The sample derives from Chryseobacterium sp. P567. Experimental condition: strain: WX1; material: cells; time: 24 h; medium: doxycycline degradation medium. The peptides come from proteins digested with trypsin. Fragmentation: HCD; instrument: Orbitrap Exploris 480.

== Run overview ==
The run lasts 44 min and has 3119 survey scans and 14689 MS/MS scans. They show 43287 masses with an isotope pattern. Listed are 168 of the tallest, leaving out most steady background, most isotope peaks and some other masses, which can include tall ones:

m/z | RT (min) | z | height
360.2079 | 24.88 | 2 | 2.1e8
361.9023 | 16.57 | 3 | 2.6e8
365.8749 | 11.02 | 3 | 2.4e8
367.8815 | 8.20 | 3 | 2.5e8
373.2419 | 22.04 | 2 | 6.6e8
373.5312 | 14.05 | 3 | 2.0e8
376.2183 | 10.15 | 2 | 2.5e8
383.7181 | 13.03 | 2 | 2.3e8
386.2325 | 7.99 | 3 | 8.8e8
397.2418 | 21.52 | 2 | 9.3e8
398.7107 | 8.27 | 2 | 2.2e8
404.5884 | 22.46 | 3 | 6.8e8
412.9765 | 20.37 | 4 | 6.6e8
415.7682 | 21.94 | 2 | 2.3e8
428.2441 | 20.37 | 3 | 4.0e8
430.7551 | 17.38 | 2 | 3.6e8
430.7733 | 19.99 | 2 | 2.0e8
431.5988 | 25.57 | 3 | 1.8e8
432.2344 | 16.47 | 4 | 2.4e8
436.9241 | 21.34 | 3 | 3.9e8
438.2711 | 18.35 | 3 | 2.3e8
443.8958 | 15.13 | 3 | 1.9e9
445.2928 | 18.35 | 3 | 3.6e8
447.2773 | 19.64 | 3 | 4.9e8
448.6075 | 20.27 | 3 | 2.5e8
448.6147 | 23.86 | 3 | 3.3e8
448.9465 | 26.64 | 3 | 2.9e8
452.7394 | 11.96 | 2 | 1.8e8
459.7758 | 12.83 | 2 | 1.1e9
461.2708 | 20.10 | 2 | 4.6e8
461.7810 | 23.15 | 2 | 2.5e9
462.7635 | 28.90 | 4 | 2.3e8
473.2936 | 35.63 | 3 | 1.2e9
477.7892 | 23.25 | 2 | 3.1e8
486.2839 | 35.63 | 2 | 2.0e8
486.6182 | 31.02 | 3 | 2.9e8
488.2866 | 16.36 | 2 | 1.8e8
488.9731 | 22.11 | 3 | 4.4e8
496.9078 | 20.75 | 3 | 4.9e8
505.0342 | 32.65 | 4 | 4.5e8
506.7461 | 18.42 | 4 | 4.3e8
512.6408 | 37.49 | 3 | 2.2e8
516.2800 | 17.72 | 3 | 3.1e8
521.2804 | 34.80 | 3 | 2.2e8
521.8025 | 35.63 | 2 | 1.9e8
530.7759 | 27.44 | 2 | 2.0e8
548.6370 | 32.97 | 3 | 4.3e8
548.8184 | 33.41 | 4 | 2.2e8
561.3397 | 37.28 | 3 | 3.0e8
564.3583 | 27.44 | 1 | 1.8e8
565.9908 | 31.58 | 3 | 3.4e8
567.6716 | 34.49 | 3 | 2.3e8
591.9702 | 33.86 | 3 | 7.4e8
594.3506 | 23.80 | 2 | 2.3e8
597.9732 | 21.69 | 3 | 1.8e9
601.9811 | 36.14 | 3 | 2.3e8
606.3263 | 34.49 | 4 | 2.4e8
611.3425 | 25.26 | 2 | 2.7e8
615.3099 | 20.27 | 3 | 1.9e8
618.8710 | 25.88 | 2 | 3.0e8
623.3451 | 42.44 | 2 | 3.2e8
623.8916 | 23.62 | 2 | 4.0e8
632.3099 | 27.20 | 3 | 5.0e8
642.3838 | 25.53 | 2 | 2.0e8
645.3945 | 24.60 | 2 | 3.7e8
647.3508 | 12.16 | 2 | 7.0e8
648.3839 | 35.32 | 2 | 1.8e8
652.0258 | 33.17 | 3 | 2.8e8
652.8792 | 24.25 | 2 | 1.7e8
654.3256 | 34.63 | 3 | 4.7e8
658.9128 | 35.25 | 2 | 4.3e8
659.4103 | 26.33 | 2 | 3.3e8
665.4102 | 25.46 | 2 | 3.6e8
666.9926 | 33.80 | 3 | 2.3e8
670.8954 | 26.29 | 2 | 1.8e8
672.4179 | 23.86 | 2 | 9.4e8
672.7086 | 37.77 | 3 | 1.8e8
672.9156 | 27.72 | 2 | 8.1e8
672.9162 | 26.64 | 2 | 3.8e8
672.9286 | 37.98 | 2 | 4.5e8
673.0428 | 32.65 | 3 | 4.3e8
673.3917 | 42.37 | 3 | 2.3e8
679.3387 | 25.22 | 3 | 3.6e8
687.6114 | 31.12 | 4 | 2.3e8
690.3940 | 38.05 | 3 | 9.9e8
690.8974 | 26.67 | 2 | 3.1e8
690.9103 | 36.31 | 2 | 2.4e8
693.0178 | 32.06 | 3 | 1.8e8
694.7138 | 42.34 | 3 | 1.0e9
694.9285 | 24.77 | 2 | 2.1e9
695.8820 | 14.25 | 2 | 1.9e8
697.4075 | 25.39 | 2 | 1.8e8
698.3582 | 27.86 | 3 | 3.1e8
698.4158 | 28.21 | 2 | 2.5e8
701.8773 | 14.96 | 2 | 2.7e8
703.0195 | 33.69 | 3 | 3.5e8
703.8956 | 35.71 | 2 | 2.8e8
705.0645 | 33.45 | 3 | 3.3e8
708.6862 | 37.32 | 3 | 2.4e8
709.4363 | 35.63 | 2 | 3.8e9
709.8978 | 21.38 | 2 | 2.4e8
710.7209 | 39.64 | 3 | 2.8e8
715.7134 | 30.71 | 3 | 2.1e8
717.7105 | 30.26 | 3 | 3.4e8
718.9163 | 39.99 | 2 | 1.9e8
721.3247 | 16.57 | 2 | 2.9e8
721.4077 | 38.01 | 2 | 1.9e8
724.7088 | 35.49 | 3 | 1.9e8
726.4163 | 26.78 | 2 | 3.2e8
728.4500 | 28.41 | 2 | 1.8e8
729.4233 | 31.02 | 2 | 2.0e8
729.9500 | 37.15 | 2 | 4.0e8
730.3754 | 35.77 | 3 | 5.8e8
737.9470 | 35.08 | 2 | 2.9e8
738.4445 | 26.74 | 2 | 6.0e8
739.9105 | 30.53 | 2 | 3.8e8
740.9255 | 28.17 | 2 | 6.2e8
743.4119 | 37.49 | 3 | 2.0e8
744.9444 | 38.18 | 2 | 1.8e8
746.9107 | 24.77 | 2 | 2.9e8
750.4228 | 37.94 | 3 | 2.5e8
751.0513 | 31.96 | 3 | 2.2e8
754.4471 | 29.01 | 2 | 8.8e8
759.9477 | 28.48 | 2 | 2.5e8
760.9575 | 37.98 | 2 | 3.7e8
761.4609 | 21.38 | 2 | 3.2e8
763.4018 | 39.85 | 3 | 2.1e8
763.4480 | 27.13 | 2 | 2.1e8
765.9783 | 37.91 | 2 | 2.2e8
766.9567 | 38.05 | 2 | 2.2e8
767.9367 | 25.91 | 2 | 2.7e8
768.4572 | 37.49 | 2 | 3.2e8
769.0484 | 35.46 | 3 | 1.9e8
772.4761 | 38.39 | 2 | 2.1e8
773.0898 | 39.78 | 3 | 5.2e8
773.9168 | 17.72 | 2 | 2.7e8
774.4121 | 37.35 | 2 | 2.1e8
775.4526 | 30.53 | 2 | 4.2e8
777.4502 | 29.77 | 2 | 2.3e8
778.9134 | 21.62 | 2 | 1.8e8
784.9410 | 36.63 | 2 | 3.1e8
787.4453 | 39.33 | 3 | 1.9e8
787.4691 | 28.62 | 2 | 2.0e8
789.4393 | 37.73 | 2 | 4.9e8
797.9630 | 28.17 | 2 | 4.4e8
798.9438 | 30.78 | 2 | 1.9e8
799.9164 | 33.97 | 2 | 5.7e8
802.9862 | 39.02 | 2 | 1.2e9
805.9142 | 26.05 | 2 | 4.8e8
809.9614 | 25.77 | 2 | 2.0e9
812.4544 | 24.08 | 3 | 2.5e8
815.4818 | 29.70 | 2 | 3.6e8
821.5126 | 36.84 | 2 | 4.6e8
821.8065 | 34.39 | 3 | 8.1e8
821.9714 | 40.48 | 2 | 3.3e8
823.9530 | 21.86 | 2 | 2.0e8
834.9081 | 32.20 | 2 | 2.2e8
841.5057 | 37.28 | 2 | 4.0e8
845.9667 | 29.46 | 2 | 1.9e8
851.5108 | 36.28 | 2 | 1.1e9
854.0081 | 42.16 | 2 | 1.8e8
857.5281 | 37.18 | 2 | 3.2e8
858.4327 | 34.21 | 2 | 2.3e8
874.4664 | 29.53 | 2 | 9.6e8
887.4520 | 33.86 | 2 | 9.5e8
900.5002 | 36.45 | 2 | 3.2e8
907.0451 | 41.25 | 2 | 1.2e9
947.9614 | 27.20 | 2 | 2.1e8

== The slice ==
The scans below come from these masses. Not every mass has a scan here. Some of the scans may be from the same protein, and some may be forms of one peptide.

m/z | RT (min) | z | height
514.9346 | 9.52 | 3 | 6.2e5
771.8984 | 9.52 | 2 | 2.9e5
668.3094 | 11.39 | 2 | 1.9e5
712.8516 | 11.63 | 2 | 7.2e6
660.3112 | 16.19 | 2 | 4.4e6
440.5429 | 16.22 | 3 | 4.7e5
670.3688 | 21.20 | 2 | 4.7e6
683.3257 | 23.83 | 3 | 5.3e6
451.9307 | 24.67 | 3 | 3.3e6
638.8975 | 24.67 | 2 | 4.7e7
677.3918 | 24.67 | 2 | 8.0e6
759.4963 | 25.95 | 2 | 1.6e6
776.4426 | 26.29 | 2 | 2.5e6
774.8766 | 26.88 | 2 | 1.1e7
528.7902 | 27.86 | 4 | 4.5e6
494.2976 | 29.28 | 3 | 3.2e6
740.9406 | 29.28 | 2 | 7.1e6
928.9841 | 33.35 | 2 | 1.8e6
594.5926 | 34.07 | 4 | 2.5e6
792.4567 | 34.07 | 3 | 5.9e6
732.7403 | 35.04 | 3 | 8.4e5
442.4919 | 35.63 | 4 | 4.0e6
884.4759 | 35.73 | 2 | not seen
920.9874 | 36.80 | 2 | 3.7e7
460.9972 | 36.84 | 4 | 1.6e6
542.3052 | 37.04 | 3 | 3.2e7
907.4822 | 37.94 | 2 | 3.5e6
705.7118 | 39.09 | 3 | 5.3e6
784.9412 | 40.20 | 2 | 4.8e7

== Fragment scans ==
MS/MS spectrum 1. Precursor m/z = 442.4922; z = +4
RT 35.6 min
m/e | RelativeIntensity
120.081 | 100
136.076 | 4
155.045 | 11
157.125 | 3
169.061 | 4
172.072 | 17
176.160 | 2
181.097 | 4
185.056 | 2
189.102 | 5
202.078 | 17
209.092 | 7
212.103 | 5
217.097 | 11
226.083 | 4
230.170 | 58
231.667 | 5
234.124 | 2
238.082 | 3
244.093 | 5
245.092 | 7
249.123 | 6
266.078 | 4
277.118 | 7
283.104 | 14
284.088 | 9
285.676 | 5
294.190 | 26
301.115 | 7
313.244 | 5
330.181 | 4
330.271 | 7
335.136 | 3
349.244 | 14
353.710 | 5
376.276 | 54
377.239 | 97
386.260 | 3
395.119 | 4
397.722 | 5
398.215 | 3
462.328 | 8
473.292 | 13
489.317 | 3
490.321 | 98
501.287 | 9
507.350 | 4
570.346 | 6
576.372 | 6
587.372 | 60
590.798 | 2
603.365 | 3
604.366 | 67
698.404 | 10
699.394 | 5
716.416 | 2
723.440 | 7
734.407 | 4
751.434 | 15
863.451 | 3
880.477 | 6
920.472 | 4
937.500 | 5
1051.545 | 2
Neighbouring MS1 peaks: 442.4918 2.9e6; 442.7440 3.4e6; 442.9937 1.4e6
Marked peaks:
y1: 376.276
y3: 587.372
y3^2: 294.190
y4: 716.416
b1: 377.239
b2: 490.321
b3: 604.366
b4: 751.434
b5: 880.477
b6: 937.500
b7: 1051.545
y2-17: 473.292
y3-17: 570.346
y3-17^2: 285.676
y4-18: 698.404
y4-17: 699.394
b4-17: 734.407
b5-17: 863.451
b6-17: 920.472
a1: 349.244
a2: 462.328
a3: 576.372
a4: 723.440
int. GN: 172.072
int. PN: 212.103
int. NE-18: 226.083
int. NE: 244.093
int. FE-28: 249.123
int. FE: 277.118
int. EGN-18: 283.104
int. EGN: 301.115
F immonium: 120.081
tag ion: 230.170
Rank 1: (tmt)-FLNFEGNEPNK(tmt) 99%
From: a variant or close relative of Tyrosine--tRNA ligase (tyrS, A0A1Z3VXB2, Chryseobacterium indologenes)

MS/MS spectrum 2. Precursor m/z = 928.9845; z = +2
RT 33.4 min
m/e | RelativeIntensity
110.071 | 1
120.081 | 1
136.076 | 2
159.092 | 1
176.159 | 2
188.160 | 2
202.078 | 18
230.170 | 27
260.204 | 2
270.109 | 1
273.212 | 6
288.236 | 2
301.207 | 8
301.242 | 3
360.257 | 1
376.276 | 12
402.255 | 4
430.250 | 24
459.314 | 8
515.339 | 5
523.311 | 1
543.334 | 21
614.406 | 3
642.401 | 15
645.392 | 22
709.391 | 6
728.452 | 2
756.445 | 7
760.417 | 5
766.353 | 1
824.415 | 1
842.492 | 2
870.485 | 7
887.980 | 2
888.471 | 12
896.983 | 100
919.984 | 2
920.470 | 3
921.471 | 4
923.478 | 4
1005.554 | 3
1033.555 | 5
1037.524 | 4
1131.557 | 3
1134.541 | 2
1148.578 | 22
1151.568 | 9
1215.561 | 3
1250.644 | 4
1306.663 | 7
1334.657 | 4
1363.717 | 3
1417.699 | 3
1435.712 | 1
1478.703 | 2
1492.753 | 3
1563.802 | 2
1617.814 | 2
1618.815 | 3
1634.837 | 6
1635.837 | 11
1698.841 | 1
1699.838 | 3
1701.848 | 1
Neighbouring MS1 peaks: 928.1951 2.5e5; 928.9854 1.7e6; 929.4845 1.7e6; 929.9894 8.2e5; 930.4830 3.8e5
Marked peaks:
y1: 376.276
y2: 523.311
y3: 709.391
y4: 824.415
y7: 1215.561
b1: 301.207
b2: 430.250
b3: 543.334
b4: 642.401
b5: 756.445
b6: 870.485
b7: 1033.555
b8: 1148.578
b9: 1334.657
y2-64: 459.314
y3-64: 645.392
y4-64: 760.417
y5-64: 923.478
y6-64: 1037.524
y7-64: 1151.568
y8-64: 1250.644
y9-64: 1363.717
b8-17: 1131.557
b10-64: 1417.699
a1: 273.212
a2: 402.255
a3: 515.339
a4: 614.406
a5: 728.452
a6: 842.492
a7: 1005.554
a9: 1306.663
p-64^2: 896.983
p-18^2: 919.984
p-17^2: 920.470
Y immonium: 136.076
W immonium: 159.092
tag ion: 230.170
Rank 1: (tmt)-AELVNNYDWM(ox)K(tmt) 99%
From: Tyrosine--tRNA ligase (tyrS, A0A1Z3VXB2, Chryseobacterium indologenes)

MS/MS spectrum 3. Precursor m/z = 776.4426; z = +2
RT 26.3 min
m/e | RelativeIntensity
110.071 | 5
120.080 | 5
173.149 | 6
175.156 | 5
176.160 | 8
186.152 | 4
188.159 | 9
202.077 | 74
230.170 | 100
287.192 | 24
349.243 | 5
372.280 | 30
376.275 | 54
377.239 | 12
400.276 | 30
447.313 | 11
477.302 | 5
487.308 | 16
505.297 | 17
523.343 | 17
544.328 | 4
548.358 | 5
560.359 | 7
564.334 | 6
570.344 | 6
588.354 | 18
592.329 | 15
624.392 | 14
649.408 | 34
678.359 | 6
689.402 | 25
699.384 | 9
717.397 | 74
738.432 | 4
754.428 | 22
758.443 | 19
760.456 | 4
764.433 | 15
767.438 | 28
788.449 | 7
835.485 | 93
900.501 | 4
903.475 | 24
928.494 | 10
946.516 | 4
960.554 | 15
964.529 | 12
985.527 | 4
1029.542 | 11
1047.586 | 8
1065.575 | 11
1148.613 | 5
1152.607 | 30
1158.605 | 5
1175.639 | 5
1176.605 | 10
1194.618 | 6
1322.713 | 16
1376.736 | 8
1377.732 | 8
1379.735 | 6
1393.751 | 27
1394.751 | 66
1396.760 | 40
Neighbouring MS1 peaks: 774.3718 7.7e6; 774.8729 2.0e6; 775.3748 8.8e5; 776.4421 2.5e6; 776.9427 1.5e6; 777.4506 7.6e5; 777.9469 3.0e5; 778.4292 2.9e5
Marked peaks:
y1: 376.275
y2: 447.313
y3: 548.358
y4: 649.408
y5: 764.433
y7: 960.554
y8: 1047.586
y9: 1175.639
b1: 377.239
b2: 505.297
b3: 592.329
b5: 788.449
b6: 903.475
b9: 1176.605
b9-18: 1158.605
a1: 349.243
a2: 477.302
a3: 564.334
a5: 760.456
a9: 1148.613
p-18^2: 767.438
F immonium: 120.080
tag ion: 230.170
Rank 1: (tmt)-FQSPVN(deam)TTAK(tmt) 99%
From: TlpA family protein disulfide reductase (EG352_18135, A0A3G5YVC0, Chryseobacterium indologenes)

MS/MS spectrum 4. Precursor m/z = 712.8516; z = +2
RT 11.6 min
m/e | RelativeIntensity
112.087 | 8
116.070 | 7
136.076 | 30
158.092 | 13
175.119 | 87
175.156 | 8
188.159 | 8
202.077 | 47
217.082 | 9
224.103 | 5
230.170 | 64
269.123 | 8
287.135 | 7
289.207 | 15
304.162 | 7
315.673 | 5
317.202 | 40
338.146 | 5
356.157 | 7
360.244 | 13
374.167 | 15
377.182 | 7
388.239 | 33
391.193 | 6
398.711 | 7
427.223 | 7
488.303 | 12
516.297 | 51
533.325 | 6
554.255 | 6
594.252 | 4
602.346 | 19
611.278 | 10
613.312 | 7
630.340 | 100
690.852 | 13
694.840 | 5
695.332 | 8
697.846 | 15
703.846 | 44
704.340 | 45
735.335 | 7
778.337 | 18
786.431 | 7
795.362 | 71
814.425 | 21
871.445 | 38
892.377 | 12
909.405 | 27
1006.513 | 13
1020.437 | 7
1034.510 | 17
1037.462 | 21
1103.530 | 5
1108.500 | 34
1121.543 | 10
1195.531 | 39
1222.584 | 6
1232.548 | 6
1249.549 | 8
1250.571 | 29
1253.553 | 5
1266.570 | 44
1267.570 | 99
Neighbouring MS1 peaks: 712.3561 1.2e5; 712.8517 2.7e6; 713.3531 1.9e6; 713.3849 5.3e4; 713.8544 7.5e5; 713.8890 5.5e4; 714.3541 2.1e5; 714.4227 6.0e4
Marked peaks:
y1: 175.119
y2: 304.162
y3: 391.193
y4: 554.255
y5: 611.278
y7: 795.362
y8: 909.405
y9: 1037.462
y10: 1108.500
b1: 317.202
b2: 388.239
b3: 516.297
b4: 630.340
b6: 814.425
b7: 871.445
b8: 1034.510
b9: 1121.543
y1-17: 158.092
y2-17: 287.135
y3-17: 374.167
y5-17: 594.252
y7-17: 778.337
y8-17: 892.377
y9-17: 1020.437
b4-17: 613.312
b9-18: 1103.530
a1: 289.207
a2: 360.244
a3: 488.303
a4: 602.346
a6: 786.431
a8: 1006.513
p-18^2: 703.846
p-17^2: 704.340
int. SE: 217.082
int. NPSG: 356.157
R-17 immonium: 112.087
Y immonium: 136.076
tag ion: 230.170
Rank 1: (tmt)-SAQNPSGYSER 99%
From: M23ase beta-sheet core domain-containing protein (EU348_16550, A0A411DQR3, Chryseobacterium indologenes)

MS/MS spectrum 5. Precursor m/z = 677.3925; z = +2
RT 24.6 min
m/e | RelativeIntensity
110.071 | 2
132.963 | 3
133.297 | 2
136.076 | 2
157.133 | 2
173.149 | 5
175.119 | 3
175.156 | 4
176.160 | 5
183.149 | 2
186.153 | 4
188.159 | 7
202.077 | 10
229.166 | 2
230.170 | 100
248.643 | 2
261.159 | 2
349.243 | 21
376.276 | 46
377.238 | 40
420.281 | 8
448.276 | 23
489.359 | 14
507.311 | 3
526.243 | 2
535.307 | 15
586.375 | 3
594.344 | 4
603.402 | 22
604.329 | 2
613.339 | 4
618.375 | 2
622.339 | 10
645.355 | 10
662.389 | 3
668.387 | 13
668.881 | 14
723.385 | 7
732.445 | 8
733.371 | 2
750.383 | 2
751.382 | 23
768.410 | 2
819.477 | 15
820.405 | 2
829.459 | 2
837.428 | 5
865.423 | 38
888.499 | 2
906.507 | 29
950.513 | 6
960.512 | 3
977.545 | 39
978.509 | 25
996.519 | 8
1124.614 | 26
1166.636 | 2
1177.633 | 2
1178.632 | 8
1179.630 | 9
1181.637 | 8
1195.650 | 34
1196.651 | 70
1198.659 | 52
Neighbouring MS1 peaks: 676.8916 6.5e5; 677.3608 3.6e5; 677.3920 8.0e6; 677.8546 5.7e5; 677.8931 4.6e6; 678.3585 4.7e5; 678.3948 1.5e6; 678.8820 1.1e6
Marked peaks:
y1: 376.276
y2: 489.359
y3: 603.402
y4: 732.445
y5: 819.477
y6: 906.507
y7: 977.545
b1: 377.238
b2: 448.276
b3: 535.307
b4: 622.339
b5: 751.382
b6: 865.423
b7: 978.509
y3-17: 586.375
y6-18: 888.499
b4-18: 604.329
b5-18: 733.371
a1: 349.243
a2: 420.281
a3: 507.311
a4: 594.344
a5: 723.385
a6: 837.428
a7: 950.513
p-18^2: 668.387
p-17^2: 668.881
tag ion: 230.170
Rank 1: (tmt)-FASSENIK(tmt) 99%
From: M23ase beta-sheet core domain-containing protein (EU348_16550, A0A411DQR3, Chryseobacterium indologenes)

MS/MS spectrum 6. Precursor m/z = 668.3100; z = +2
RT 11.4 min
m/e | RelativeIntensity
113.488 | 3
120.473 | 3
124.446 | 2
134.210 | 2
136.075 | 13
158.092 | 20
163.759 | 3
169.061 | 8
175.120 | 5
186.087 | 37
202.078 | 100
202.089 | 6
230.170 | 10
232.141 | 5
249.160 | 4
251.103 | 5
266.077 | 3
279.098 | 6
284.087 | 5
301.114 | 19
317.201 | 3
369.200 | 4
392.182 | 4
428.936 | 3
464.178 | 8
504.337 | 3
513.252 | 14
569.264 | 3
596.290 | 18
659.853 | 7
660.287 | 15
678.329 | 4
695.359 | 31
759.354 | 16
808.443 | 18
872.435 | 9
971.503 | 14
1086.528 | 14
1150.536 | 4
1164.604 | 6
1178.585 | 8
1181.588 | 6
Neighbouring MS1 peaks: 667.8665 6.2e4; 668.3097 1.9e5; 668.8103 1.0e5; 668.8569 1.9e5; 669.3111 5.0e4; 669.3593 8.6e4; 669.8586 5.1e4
Marked peaks:
y1: 175.120
y2: 232.141
y3: 369.200
y5: 513.252
y6: 660.287
y7: 759.354
y8: 872.435
y10: 1150.536
b2: 186.087
b3: 301.114
b4: 464.178
y6-64: 596.290
y7-64: 695.359
y8-64: 808.443
y9-64: 971.503
y10-64: 1086.528
b2-17: 169.061
b3-17: 284.087
a2: 158.092
int. DYI: 392.182
Y immonium: 136.075
Rank 1: NADYIVM(ox)GSHGR 99%
From: Universal stress protein (EU348_05550, A0A411DJZ1, Chryseobacterium indologenes)

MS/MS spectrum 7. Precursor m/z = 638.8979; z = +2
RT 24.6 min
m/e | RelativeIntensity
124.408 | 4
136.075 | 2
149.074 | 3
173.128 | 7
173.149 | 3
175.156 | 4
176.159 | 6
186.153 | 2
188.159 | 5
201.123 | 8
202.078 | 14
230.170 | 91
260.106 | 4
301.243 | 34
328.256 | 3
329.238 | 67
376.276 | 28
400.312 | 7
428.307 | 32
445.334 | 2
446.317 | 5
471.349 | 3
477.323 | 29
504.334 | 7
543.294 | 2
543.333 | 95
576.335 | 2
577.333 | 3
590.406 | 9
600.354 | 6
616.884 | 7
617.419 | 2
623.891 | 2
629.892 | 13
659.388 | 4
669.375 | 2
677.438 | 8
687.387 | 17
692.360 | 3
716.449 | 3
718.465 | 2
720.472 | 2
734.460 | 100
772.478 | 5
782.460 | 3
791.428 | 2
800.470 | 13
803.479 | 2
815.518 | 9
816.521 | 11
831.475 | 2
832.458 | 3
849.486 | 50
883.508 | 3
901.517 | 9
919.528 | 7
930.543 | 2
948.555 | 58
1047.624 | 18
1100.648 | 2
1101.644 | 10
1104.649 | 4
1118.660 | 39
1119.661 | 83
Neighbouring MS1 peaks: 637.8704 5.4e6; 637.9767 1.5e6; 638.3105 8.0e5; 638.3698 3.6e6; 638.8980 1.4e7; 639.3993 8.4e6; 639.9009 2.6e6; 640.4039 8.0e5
Marked peaks:
y1: 376.276
y2: 477.323
y3: 590.406
y4: 677.438
y5: 734.460
y6: 849.486
y7: 948.555
b1: 329.238
b2: 428.307
b3: 543.333
b4: 600.354
b5: 687.387
b6: 800.470
b7: 901.517
y5-18: 716.449
y6-18: 831.475
y6-17: 832.458
y7-18: 930.543
b5-18: 669.375
b6-18: 782.460
b7-18: 883.508
a1: 301.243
a2: 400.312
a5: 659.388
a6: 772.478
p-18^2: 629.892
int. SI-28: 173.128
int. SI: 201.123
tag ion: 230.170
Rank 1: (tmt)-VVN(deam)GSITK(tmt) 99%
From: Elongation factor 4 (lepA, A0A411DS79, Chryseobacterium indologenes)

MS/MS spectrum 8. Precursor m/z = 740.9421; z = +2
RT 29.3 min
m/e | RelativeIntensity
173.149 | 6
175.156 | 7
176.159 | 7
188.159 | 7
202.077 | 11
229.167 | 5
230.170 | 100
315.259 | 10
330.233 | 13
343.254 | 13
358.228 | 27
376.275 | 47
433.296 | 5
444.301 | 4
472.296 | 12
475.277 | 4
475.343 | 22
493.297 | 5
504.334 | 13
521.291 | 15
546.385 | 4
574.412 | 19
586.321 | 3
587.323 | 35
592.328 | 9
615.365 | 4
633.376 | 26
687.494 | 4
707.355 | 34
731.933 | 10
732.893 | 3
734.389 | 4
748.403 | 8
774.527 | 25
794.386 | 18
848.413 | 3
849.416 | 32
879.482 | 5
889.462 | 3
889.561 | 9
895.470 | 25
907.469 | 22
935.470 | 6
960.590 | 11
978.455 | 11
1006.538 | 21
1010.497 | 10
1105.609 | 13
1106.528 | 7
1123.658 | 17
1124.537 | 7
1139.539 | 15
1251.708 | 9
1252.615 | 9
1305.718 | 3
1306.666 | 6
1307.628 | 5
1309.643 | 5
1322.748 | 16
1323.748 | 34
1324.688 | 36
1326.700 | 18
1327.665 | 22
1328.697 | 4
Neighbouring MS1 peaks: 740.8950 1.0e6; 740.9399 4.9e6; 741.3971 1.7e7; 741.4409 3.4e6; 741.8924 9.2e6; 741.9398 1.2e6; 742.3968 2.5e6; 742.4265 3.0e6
Marked peaks:
y1: 376.275
y2: 475.343
y3: 574.412
y4: 687.494
y5: 774.527
y6: 889.561
y7: 960.590
y8: 1123.658
b1: 358.228
b2: 521.291
b3: 592.328
b4: 707.355
b5: 794.386
b6: 907.469
b7: 1006.538
b8: 1105.609
b6-18: 889.462
a1: 330.233
a2: 493.297
p-18^2: 731.933
tag ion: 230.170
Rank 1: (tmt)-QYADSIVVK(tmt) 99%
From: histidine kinase (EG352_05675, A0AAD1DUP2, Chryseobacterium indologenes)
Looks chimeric with: (tmt)-LEDFDEQK(tmt) (2+, m/z 741.40): b2 472.296, y2 504.334, b3 587.323, y3 633.376, b4 734.389, y4 748.403, b5 849.416, y5 895.470, b6 978.455, y6 1010.497, y7 1139.539

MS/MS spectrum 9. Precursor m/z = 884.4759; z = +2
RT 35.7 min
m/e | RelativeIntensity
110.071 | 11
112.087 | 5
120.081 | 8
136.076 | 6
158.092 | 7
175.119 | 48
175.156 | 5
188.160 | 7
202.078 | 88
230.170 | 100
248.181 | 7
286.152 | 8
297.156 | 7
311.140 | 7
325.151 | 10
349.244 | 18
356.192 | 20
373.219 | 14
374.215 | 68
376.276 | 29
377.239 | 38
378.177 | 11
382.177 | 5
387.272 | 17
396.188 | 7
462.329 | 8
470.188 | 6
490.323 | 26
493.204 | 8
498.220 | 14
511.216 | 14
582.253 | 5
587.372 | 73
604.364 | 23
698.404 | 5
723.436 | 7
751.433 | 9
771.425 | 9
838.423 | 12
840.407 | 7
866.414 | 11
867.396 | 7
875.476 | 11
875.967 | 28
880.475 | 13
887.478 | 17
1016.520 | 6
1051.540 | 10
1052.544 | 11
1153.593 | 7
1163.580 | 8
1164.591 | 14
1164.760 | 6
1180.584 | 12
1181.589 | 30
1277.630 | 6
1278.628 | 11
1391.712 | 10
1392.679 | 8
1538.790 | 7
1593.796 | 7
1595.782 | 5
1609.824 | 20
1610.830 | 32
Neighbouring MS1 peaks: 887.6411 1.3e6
Marked peaks:
y1: 376.276
y3: 587.372
y6: 887.478
y7: 1016.520
y8: 1163.580
b1: 377.239
b2: 490.323
b3: 604.364
b4: 751.433
b5: 880.475
b7: 1051.540
b8: 1180.584
b9: 1277.630
y4-18: 698.404
a1: 349.244
a2: 462.329
a4: 723.436
F immonium: 120.081
tag ion: 230.170
b7 M+1: 1052.544
y8 M+1: 1164.591
b8 M+1: 1181.589
b9 M+1: 1278.628
Rank 1: (tmt)-FLNFEGNEPNK(tmt) isolated at M+1 99%
From: a variant or close relative of Tyrosine--tRNA ligase (tyrS, A0A1Z3VXB2, Chryseobacterium indologenes)

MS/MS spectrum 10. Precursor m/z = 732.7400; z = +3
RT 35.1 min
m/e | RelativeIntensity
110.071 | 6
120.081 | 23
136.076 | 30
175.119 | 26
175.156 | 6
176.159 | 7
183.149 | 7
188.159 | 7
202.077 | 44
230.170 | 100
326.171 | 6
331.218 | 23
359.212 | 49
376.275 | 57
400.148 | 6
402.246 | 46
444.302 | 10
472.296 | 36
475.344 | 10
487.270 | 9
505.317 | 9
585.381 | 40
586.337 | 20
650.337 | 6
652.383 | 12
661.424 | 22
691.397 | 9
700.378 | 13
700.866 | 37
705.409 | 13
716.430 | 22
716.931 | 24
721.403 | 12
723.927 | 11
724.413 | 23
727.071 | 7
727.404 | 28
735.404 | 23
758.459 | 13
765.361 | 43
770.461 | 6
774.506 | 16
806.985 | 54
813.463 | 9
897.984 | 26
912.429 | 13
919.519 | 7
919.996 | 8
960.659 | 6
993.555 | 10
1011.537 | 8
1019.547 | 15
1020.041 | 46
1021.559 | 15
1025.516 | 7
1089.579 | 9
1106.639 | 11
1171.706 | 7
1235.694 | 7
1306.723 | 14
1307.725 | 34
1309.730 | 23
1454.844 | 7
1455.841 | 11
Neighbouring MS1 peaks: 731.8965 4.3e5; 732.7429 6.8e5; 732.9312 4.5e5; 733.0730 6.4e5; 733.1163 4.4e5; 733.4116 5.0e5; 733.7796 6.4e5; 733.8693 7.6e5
Marked peaks:
y1: 175.119
y3: 402.246
y6: 727.404
y8: 1171.706
y10^2: 716.430
b1: 359.212
b3: 487.270
b4: 650.337
b5: 765.361
b6: 912.429
b7: 1025.516
b9^2: 735.404
b12^2: 897.984
a1: 331.218
p-17^3: 727.071
int. PID: 326.171
F immonium: 120.081
Y immonium: 136.076
tag ion: 230.170
y10^2 M+1: 716.931
Rank 1: (tmt)-EGAYDFISK(tmt)PIDINR 95%
From: Sigma-54-dependent Fis family transcriptional regulator (EG352_01895, A0A1Z3VZM3, Chryseobacterium indologenes)

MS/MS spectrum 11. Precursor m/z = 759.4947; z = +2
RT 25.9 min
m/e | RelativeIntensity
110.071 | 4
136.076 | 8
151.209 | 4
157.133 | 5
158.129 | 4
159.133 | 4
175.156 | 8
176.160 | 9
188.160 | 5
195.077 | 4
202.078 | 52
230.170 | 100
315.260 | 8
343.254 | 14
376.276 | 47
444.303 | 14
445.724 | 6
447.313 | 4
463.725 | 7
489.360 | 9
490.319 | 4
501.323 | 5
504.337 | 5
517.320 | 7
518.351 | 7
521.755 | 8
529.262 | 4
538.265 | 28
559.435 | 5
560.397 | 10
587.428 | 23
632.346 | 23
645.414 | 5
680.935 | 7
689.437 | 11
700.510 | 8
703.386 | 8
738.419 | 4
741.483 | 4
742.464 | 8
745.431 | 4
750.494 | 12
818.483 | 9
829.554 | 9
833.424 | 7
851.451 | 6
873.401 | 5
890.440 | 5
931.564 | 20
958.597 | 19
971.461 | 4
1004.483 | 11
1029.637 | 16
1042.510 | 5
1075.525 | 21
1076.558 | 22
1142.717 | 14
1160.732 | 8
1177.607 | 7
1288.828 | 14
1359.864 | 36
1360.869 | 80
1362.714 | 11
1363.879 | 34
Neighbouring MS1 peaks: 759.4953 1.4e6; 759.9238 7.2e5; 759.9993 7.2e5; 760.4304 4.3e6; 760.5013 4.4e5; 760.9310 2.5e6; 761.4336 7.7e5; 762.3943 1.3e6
Marked peaks:
y1: 376.276
y2: 489.360
y3: 560.397
y4: 689.437
y5: 818.483
y6: 931.564
b1: 587.428
b2: 700.510
b3: 829.554
b4: 958.597
b5: 1029.637
b6: 1142.717
a1: 559.435
p-18^2: 750.494
tag ion: 230.170
Rank 1: (tmt)-K(tmt)IEEALK(tmt) 85%; (tmt)-K(tmt)LEEAIK(tmt) 10%
Mass alone cannot separate the I and L versions.
From: a variant or close relative of histidine kinase (EG352_05675, A0AAD1DUP2, Chryseobacterium indologenes)

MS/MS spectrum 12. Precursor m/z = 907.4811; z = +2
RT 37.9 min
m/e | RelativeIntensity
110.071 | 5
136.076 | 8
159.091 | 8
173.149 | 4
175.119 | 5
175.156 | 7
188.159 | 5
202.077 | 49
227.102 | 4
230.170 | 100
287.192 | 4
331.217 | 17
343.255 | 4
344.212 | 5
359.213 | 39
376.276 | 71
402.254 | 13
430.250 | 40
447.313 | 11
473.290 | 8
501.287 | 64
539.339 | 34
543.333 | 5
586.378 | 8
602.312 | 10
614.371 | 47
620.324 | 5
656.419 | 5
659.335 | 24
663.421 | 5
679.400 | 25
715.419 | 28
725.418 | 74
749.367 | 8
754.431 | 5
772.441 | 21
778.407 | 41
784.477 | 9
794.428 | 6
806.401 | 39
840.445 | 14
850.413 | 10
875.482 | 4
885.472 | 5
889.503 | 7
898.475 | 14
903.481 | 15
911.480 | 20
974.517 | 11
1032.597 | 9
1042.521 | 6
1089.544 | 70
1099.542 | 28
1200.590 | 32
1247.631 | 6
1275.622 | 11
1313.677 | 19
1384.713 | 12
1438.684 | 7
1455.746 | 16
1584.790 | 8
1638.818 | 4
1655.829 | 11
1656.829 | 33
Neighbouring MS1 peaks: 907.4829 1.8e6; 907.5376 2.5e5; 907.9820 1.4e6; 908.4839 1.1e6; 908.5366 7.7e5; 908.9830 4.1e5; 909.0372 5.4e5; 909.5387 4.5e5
Marked peaks:
y1: 376.276
y2: 539.339
y3: 725.418
y4: 840.445
y5: 911.480
y6: 1042.521
y7: 1099.542
y8: 1200.590
y9: 1313.677
y10: 1384.713
y11: 1455.746
b1: 359.213
b2: 430.250
b3: 501.287
b4: 614.371
b5: 715.419
b6: 772.441
b7: 903.481
b8: 974.517
b9: 1089.544
b10: 1275.622
b11: 1438.684
b6-18: 754.431
b7-18: 885.472
a1: 331.217
a2: 402.254
a3: 473.290
a4: 586.378
a7: 875.482
a10: 1247.631
p-18^2: 898.475
Y immonium: 136.076
W immonium: 159.091
tag ion: 230.170
Rank 1: (tmt)-EAALTGMADWYK(tmt) 90%; (tmt)-EAAITGMADWYK(tmt) 5%
Mass alone cannot separate the I and L versions.
From: M23ase beta-sheet core domain-containing protein (EU348_16550, A0A411DQR3, Chryseobacterium indologenes)

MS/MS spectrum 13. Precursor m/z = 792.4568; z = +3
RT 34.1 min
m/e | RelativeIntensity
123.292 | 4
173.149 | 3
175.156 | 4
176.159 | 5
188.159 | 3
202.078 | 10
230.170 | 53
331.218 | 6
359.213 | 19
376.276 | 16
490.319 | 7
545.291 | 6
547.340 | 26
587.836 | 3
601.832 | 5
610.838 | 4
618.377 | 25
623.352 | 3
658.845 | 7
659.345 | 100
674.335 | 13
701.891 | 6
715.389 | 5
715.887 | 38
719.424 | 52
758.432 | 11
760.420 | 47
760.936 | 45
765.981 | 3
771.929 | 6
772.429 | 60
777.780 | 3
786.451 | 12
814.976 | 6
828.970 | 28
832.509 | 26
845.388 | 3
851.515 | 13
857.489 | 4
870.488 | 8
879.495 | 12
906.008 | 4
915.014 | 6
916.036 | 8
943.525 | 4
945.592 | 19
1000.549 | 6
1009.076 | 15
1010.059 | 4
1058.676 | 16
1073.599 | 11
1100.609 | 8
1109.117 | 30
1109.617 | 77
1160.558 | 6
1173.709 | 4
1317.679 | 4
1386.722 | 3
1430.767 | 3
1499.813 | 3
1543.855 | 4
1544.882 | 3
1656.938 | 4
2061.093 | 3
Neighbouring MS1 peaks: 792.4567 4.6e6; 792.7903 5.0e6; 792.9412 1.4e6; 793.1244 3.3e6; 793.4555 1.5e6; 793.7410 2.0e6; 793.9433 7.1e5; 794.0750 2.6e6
Marked peaks:
y1: 376.276
y2: 490.319
y3: 547.340
y4: 618.377
y5: 719.424
y6: 832.509
y7: 945.592
y8: 1058.676
y9: 1173.709
y10^2: 765.981
y12^2: 851.515
y13^2: 916.036
y14^2: 1009.076
b1: 359.213
b2: 545.291
b3: 674.335
b6^2: 601.832
b7: 1317.679
b7^2: 659.345
b8: 1430.767
b8^2: 715.887
b9: 1543.855
b9^2: 772.429
b10: 1656.938
b10^2: 828.970
b11^2: 879.495
b12^2: 915.014
b13^2: 943.525
b14^2: 1000.549
b11-18^2: 870.488
b12-18^2: 906.008
a1: 331.218
p-18^3: 786.451
tag ion: 230.170
Rank 1: (tmt)-EWEGNK(tmt)DILITAGNK(tmt) 99%
From: ATP-binding cassette domain-containing protein (EU348_13405, A0A411DP97, Chryseobacterium indologenes)

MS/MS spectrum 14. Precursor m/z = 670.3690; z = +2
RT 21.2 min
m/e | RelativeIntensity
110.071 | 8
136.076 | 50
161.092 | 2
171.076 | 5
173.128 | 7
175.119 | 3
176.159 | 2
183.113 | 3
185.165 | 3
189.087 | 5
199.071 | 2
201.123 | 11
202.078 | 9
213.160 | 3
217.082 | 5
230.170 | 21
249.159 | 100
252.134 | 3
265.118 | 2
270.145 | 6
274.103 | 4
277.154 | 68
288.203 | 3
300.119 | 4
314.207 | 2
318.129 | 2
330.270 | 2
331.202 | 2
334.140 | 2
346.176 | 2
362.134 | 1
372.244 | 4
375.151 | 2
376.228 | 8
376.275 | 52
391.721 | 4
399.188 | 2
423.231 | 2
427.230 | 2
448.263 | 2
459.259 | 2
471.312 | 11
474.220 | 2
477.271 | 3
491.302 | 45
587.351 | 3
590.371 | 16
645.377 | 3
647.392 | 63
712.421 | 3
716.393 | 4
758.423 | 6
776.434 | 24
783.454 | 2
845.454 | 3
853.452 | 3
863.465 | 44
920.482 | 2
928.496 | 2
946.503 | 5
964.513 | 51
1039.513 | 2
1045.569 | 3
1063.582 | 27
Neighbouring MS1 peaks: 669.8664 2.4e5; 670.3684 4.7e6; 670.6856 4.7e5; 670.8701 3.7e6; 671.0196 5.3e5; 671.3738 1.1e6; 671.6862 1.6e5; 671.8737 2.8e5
Marked peaks:
y1: 376.275
y2: 491.302
y3: 590.371
y4: 647.392
y5: 776.434
y6: 863.465
y7: 964.513
y8: 1063.582
b2: 277.154
b4: 477.271
y5-18: 758.423
y6-18: 845.454
y6-18^2: 423.231
y7-18: 946.503
y8-18: 1045.569
b4-18: 459.259
a2: 249.159
int. TS-28: 161.092
int. TS-18: 171.076
int. VT-28: 173.128
int. VT-18: 183.113
int. IV-28: 185.165
int. TS: 189.087
int. SE-18: 199.071
int. VT: 201.123
int. IV: 213.160
int. SE: 217.082
int. SEG: 274.103
int. TSE-18: 300.119
int. IVT: 314.207
int. TSE: 318.129
int. TSEG: 375.151
Y immonium: 136.076
tag ion: 230.170
Rank 1: YIVTSEGVDK(tmt) 99%
From: 1,2-phenylacetyl-CoA epoxidase subunit B (EU348_20030, A0A411DSN4, Chryseobacterium indologenes)

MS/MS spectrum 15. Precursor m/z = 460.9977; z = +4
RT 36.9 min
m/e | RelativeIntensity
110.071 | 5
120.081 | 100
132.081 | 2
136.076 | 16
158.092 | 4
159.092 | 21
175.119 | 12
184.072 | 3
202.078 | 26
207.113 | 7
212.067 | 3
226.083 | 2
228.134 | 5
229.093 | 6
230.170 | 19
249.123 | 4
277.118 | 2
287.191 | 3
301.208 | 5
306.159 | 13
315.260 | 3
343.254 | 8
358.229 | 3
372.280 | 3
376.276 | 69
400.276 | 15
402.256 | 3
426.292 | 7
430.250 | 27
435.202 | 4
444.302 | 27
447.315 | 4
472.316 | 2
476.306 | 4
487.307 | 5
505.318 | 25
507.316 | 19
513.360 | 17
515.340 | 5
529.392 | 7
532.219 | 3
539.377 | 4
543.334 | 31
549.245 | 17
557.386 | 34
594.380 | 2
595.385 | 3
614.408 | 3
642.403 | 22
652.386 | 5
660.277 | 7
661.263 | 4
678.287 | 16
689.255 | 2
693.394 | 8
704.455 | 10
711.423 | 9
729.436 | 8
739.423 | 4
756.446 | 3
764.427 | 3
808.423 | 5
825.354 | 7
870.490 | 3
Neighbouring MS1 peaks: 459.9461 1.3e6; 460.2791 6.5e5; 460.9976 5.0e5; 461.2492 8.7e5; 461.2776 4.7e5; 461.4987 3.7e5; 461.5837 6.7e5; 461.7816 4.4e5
Compared with scan 2, the neutral mass is about 15.99 Da lighter. Shared peaks include that scan's b1, b2, b3, b4, b5, b6 and y1. Shifted by that mass: scan 2's y2 to 507.316, y3 to 693.394, y4 to 808.423.
Marked peaks:
y1: 376.276
y2: 507.316
y3: 693.394
y4: 808.423
b1: 301.208
b2: 430.250
b3: 543.334
b4: 642.403
b5: 756.446
b6: 870.490
b5-17: 739.423
a2: 402.256
a3: 515.340
a4: 614.408
Y immonium: 136.076
W immonium: 159.092
tag ion: 230.170
Rank 1: (tmt)-AELVNNYDWMK(tmt) 99%
From: Tyrosine--tRNA ligase (tyrS, A0A1Z3VXB2, Chryseobacterium indologenes)

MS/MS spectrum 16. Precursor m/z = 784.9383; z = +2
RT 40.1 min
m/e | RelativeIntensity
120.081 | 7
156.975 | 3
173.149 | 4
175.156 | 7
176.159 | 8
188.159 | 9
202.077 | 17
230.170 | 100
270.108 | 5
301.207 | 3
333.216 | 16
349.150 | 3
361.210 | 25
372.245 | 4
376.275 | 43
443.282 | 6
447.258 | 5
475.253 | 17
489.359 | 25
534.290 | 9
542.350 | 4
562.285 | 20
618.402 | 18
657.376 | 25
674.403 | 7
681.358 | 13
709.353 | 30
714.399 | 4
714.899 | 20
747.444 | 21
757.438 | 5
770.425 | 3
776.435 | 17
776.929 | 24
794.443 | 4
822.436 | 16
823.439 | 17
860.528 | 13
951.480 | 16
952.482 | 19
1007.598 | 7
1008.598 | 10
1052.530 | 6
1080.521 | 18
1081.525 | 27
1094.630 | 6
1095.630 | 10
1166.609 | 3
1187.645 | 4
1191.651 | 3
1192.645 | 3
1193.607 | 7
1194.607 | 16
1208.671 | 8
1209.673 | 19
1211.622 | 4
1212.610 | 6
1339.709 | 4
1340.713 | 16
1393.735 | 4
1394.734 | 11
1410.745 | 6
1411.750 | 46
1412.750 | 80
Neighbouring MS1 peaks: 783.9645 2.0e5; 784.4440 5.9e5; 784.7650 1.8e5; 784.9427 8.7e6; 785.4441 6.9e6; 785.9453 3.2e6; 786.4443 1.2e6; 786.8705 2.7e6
Marked peaks:
y1: 376.275
y2: 489.359
y3: 618.402
y4: 747.444
y5: 860.528
y6: 1007.598
y7: 1094.630
y8: 1208.671
b1: 361.210
b2: 475.253
b3: 562.285
b4: 709.353
b5: 822.436
b6: 951.480
b7: 1080.521
b8: 1193.607
y8-17: 1191.651
a1: 333.216
a2: 447.258
a3: 534.290
a4: 681.358
a5: 794.443
a7: 1052.530
p-17^2: 776.435
int. NSF: 349.150
F immonium: 120.081
tag ion: 230.170
b6 M+1: 952.482
y8-17 M+1: 1192.645
Rank 1: (tmt)-MNSFIEELK(tmt) 99%
From: Tyrosine--tRNA ligase (tyrS, A0A1Z3VXB2, Chryseobacterium indologenes)

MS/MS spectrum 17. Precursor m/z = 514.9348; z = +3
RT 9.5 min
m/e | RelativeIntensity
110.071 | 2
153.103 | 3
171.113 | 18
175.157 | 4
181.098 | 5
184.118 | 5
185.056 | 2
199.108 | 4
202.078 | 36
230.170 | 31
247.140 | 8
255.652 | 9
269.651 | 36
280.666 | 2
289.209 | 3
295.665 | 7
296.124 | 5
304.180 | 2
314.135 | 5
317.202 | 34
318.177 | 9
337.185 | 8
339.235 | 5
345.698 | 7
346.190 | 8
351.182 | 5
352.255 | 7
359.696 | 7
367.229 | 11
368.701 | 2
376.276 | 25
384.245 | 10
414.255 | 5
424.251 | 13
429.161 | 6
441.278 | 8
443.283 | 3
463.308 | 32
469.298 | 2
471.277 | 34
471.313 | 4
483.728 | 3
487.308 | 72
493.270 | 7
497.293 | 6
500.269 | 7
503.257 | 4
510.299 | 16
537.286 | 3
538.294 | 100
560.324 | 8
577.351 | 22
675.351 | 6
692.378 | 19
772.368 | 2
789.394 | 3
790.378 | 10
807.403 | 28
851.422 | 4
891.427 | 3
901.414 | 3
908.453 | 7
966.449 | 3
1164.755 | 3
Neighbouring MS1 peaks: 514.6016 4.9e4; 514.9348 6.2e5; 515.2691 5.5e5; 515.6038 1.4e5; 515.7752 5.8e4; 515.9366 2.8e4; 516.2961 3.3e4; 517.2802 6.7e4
Marked peaks:
y1: 376.276
y2: 463.308
y3: 577.351
y4: 692.378
y5: 807.403
y6: 908.453
y7^2: 503.257
b1: 367.229
b1^2: 184.118
b2: 424.251
b3: 538.294
b3^2: 269.651
b4^2: 318.177
b5^2: 368.701
b6: 851.422
b7: 966.449
b7^2: 483.728
y3-17: 560.324
y3-17^2: 280.666
y4-17: 675.351
y5-18: 789.394
y5-17: 790.378
y6-17: 891.427
b5-18^2: 359.696
a1: 339.235
a3: 510.299
int. PT-28: 171.113
int. PT-18: 181.098
int. PT: 199.108
int. PTD-18: 296.124
int. PTD: 314.135
int. PTDD: 429.161
H immonium: 110.071
tag ion: 230.170
Rank 1: (tmt)-HGNPTDDNSK(tmt) 99%
From: M23ase beta-sheet core domain-containing protein (EU348_16550, A0A411DQR3, Chryseobacterium indologenes)

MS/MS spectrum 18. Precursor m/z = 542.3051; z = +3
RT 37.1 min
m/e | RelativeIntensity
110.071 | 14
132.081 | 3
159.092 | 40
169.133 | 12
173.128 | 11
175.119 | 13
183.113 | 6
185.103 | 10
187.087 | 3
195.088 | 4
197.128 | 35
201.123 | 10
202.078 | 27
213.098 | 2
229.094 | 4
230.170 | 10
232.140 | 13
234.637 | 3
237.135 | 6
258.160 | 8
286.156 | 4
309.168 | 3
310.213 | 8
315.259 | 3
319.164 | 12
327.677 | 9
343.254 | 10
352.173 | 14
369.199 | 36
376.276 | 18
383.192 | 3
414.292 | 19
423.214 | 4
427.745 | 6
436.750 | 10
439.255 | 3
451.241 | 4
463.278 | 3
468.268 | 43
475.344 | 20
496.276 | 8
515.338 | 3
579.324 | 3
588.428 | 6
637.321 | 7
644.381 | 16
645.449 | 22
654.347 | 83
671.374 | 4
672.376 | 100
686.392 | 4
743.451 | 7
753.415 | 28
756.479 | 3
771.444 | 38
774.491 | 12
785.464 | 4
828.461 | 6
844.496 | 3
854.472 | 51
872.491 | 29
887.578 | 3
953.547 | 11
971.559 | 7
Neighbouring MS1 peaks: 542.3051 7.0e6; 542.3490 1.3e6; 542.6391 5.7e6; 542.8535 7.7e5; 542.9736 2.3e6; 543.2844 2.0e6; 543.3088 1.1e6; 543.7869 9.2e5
Marked peaks:
y1: 175.119
y2: 232.140
y3: 369.199
y3^2: 185.103
y4: 468.268
y4^2: 234.637
y5: 654.347
y5^2: 327.677
y6: 753.415
b1: 343.254
b2: 414.292
b4: 672.376
b5: 771.444
b6: 872.491
b7: 971.559
y3-17: 352.173
y4-17: 451.241
y5-17: 637.321
y5-17^2: 319.164
a1: 315.259
a3: 515.338
a4: 644.381
a5: 743.451
a6: 844.496
int. VT-28: 173.128
int. VT-18: 183.113
int. HG: 195.088
int. VT: 201.123
int. VH: 237.135
int. VW-28: 258.160
int. VW: 286.156
int. WVH: 423.214
H immonium: 110.071
W immonium: 159.092
tag ion: 230.170
Rank 1: (tmt)-LAEEVTVWVHGR 99%
From: Tyrosine--tRNA ligase (tyrS, A0A1Z3VXB2, Chryseobacterium indologenes)

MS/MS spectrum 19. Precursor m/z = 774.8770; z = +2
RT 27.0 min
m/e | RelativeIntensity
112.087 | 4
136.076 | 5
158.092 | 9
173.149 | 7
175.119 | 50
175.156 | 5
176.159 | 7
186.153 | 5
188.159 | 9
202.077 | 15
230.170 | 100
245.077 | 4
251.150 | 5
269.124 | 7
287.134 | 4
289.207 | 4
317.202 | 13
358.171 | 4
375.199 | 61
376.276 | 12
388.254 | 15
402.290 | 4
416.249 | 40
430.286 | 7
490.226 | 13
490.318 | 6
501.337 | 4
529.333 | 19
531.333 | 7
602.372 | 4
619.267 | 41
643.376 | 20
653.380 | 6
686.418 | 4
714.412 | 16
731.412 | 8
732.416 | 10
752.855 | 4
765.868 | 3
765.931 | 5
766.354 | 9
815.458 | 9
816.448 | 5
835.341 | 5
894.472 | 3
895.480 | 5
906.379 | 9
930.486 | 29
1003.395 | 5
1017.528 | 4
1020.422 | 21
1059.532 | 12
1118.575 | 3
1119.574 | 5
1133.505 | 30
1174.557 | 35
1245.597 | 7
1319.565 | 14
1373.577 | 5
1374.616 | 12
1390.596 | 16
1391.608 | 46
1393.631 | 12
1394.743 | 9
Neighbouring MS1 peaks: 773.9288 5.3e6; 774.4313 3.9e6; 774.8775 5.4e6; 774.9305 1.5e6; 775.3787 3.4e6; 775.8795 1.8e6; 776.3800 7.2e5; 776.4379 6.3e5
Marked peaks:
y1: 175.119
y3: 375.199
y4: 490.226
y5: 619.267
y7: 835.341
y8: 906.379
y9: 1020.422
y10: 1133.505
b1: 416.249
b2: 529.333
b3: 643.376
b4: 714.412
b5: 815.458
b6: 930.486
b7: 1059.532
b8: 1174.557
b9: 1245.597
y1-17: 158.092
y2-17: 287.134
y3-17: 358.171
y9-17: 1003.395
a1: 388.254
a2: 501.337
a4: 686.418
p-18^2: 765.868
int. DE: 245.077
R-17 immonium: 112.087
tag ion: 230.170
Rank 1: (tmt)-WLNATDEDAER 99%
From: Tyrosine--tRNA ligase (tyrS, A0A1Z3VXB2, Chryseobacterium indologenes)

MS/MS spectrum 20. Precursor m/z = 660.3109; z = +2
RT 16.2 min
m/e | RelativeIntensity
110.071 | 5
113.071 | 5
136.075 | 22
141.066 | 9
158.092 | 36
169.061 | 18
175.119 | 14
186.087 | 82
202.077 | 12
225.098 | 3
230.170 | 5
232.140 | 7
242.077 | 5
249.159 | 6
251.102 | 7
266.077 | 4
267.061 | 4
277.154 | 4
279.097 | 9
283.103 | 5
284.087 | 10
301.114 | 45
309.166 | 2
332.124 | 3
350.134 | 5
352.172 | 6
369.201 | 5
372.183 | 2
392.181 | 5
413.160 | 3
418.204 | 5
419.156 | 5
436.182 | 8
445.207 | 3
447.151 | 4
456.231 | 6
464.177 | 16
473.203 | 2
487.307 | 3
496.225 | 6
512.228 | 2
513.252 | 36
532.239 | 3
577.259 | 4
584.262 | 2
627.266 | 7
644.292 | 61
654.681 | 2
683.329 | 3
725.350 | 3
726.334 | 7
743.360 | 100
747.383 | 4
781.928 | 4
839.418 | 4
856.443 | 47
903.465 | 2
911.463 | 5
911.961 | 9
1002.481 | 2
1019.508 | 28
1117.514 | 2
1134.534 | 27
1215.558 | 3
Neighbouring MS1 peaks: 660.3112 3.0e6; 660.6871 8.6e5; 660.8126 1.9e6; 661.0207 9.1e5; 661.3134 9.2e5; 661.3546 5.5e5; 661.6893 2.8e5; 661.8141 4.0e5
Relative to scan 6, this peptide measures about 16.00 Da lighter. Recurring here: scan 6's b2, b3, b4, y1, y2, y3 and y5. Moved by the same mass: scan 6's y6 to 644.292, y7 to 743.360, y8 to 856.443, y10 to 1134.534.
Marked peaks:
y1: 175.119
y2: 232.140
y3: 369.201
y4: 456.231
y5: 513.252
y6: 644.292
y7: 743.360
y7^2: 372.183
y8: 856.443
y9: 1019.508
y10: 1134.534
b2: 186.087
b3: 301.114
b4: 464.177
b5: 577.259
y3-17: 352.172
y5-17: 496.225
y6-17: 627.266
y7-18: 725.350
y7-17: 726.334
y8-17: 839.418
y9-17: 1002.481
y10-17: 1117.514
b2-17: 169.061
b3-18: 283.103
b3-17: 284.087
b4-17: 447.151
a2: 158.092
a4: 436.182
int. SH: 225.098
int. YI-28: 249.159
int. DY-28: 251.102
int. YI: 277.154
int. DY: 279.097
int. ADY: 350.134
int. DYI: 392.181
int. MGSH: 413.160
H immonium: 110.071
Y immonium: 136.075
Rank 1: NADYIVMGSHGR 99%
From: Universal stress protein (EU348_05550, A0A411DJZ1, Chryseobacterium indologenes)

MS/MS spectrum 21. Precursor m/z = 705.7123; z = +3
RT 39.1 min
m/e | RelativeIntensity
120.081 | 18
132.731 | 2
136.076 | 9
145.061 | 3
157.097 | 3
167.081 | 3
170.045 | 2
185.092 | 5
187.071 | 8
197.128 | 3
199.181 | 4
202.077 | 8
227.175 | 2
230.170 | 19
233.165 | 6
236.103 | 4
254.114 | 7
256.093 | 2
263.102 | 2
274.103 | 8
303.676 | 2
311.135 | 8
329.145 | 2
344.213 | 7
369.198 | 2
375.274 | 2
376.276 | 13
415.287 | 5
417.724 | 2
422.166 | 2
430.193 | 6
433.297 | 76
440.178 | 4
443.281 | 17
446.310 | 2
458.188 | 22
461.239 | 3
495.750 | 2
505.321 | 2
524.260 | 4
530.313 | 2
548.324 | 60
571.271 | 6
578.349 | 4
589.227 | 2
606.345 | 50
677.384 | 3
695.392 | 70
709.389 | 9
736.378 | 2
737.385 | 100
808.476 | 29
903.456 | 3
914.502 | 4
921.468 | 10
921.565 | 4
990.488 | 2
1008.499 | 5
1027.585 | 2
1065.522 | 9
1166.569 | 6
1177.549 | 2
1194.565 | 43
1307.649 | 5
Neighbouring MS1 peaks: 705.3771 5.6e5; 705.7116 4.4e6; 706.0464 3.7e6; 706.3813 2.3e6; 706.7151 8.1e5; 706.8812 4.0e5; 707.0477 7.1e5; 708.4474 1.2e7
Marked peaks:
y1: 376.276
y2: 433.297
y3: 548.324
y4: 695.392
y5: 808.476
y6: 921.565
b1: 344.213
b2: 443.281
b3: 606.345
b4: 737.385
b6: 921.468
b7: 1008.499
b8: 1065.522
b9: 1194.565
b10: 1307.649
y3-18: 530.313
y4-18: 677.384
b6-18: 903.456
b7-18: 990.488
b9-17: 1177.549
a2: 415.287
a3: 578.349
a4: 709.389
a9: 1166.569
int. SG: 145.061
int. PS-28: 157.097
int. PS-18: 167.081
int. PS: 185.092
int. GE: 187.071
int. IL-28: 199.181
int. IL: 227.175
int. SGE-18: 256.093
int. FD: 263.102
int. SGE: 274.103
int. PSSG: 329.145
int. PSSGE: 458.188
int. PSSGEI: 571.271
F immonium: 120.081
Y immonium: 136.076
tag ion: 230.170
Rank 1: (tmt)-NVYMPSSGEILFDGK(tmt) 99%
From: ATP-binding cassette domain-containing protein (EU348_13405, A0A411DP97, Chryseobacterium indologenes)

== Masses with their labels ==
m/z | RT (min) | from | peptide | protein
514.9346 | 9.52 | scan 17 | (tmt)-HGNPTDDNSK(tmt) | M23ase beta-sheet core domain-containing protein (A0A411DQR3)
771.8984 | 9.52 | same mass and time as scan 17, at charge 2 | (tmt)-HGNPTDDNSK(tmt) | M23ase beta-sheet core domain-containing protein (A0A411DQR3)
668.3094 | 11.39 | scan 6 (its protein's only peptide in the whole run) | NADYIVM(ox)GSHGR | Universal stress protein (A0A411DJZ1) (rests on one peptide)
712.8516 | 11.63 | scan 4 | (tmt)-SAQNPSGYSER | M23ase beta-sheet core domain-containing protein (A0A411DQR3)
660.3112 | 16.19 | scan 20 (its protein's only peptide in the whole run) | NADYIVMGSHGR | Universal stress protein (A0A411DJZ1) (rests on one peptide)
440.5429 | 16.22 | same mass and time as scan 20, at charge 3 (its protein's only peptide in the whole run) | NADYIVMGSHGR | Universal stress protein (A0A411DJZ1) (rests on one peptide)
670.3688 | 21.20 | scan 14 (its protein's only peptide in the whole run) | YIVTSEGVDK(tmt) | 1,2-phenylacetyl-CoA epoxidase subunit B (A0A411DSN4) (rests on one peptide)
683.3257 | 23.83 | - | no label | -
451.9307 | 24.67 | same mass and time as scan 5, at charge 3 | (tmt)-FASSENIK(tmt) | M23ase beta-sheet core domain-containing protein (A0A411DQR3)
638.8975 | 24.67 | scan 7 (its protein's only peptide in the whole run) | (tmt)-VVN(deam)GSITK(tmt) | lepA (rests on one peptide)
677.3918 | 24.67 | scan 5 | (tmt)-FASSENIK(tmt) | M23ase beta-sheet core domain-containing protein (A0A411DQR3)
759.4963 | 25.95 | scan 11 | (tmt)-K(tmt)IEEALK(tmt) | a variant or close relative of histidine kinase (A0AAD1DUP2)
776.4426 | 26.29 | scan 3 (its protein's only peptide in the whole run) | (tmt)-FQSPVN(deam)TTAK(tmt) | TlpA family protein disulfide reductase (A0A3G5YVC0) (rests on one peptide)
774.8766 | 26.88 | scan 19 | (tmt)-WLNATDEDAER | tyrS
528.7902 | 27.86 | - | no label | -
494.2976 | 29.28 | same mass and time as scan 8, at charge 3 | (tmt)-QYADSIVVK(tmt) | histidine kinase (A0AAD1DUP2)
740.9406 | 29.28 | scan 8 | (tmt)-QYADSIVVK(tmt) | histidine kinase (A0AAD1DUP2)
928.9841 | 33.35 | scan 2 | (tmt)-AELVNNYDWM(ox)K(tmt) | tyrS
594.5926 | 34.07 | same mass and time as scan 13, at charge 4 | (tmt)-EWEGNK(tmt)DILITAGNK(tmt) | ATP-binding cassette domain-containing protein (A0A411DP97)
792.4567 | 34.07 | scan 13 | (tmt)-EWEGNK(tmt)DILITAGNK(tmt) | ATP-binding cassette domain-containing protein (A0A411DP97)
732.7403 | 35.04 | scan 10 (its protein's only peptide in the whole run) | (tmt)-EGAYDFISK(tmt)PIDINR | Sigma-54-dependent Fis family transcriptional regulator (A0A1Z3VZM3) (rests on one peptide)
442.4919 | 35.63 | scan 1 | (tmt)-FLNFEGNEPNK(tmt) | a variant or close relative of tyrS
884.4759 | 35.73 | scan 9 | (tmt)-FLNFEGNEPNK(tmt) isolated at M+1 | a variant or close relative of tyrS
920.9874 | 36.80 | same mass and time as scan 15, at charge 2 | (tmt)-AELVNNYDWMK(tmt) | tyrS
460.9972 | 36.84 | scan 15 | (tmt)-AELVNNYDWMK(tmt) | tyrS
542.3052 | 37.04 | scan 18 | (tmt)-LAEEVTVWVHGR | tyrS
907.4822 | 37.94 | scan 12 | (tmt)-EAALTGMADWYK(tmt) | M23ase beta-sheet core domain-containing protein (A0A411DQR3)
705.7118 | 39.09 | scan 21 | (tmt)-NVYMPSSGEILFDGK(tmt) | ATP-binding cassette domain-containing protein (A0A411DP97)
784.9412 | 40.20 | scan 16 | (tmt)-MNSFIEELK(tmt) | tyrS

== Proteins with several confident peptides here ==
- Scans 1, 2, 9, 15, 16, 18 and 19: 5 peptides of Tyrosine--tRNA ligase (tyrS, A0A1Z3VXB2, Chryseobacterium indologenes) or of its close relatives.
- Scans 4, 5, 12 and 17: 4 peptides of M23ase beta-sheet core domain-containing protein (EU348_16550, A0A411DQR3, Chryseobacterium indologenes). These scans cover residues 520-529, 600-607, 620-631 and 881-891 of its 920 residues.
- Scans 8 and 11: 2 peptides of histidine kinase (EG352_05675, A0AAD1DUP2, Chryseobacterium indologenes) or of its close relatives.
- Scans 13 and 21: 2 peptides of ATP-binding cassette domain-containing protein (EU348_13405, A0A411DP97, Chryseobacterium indologenes). These scans cover residues 49-63 and 217-231 of its 271 residues.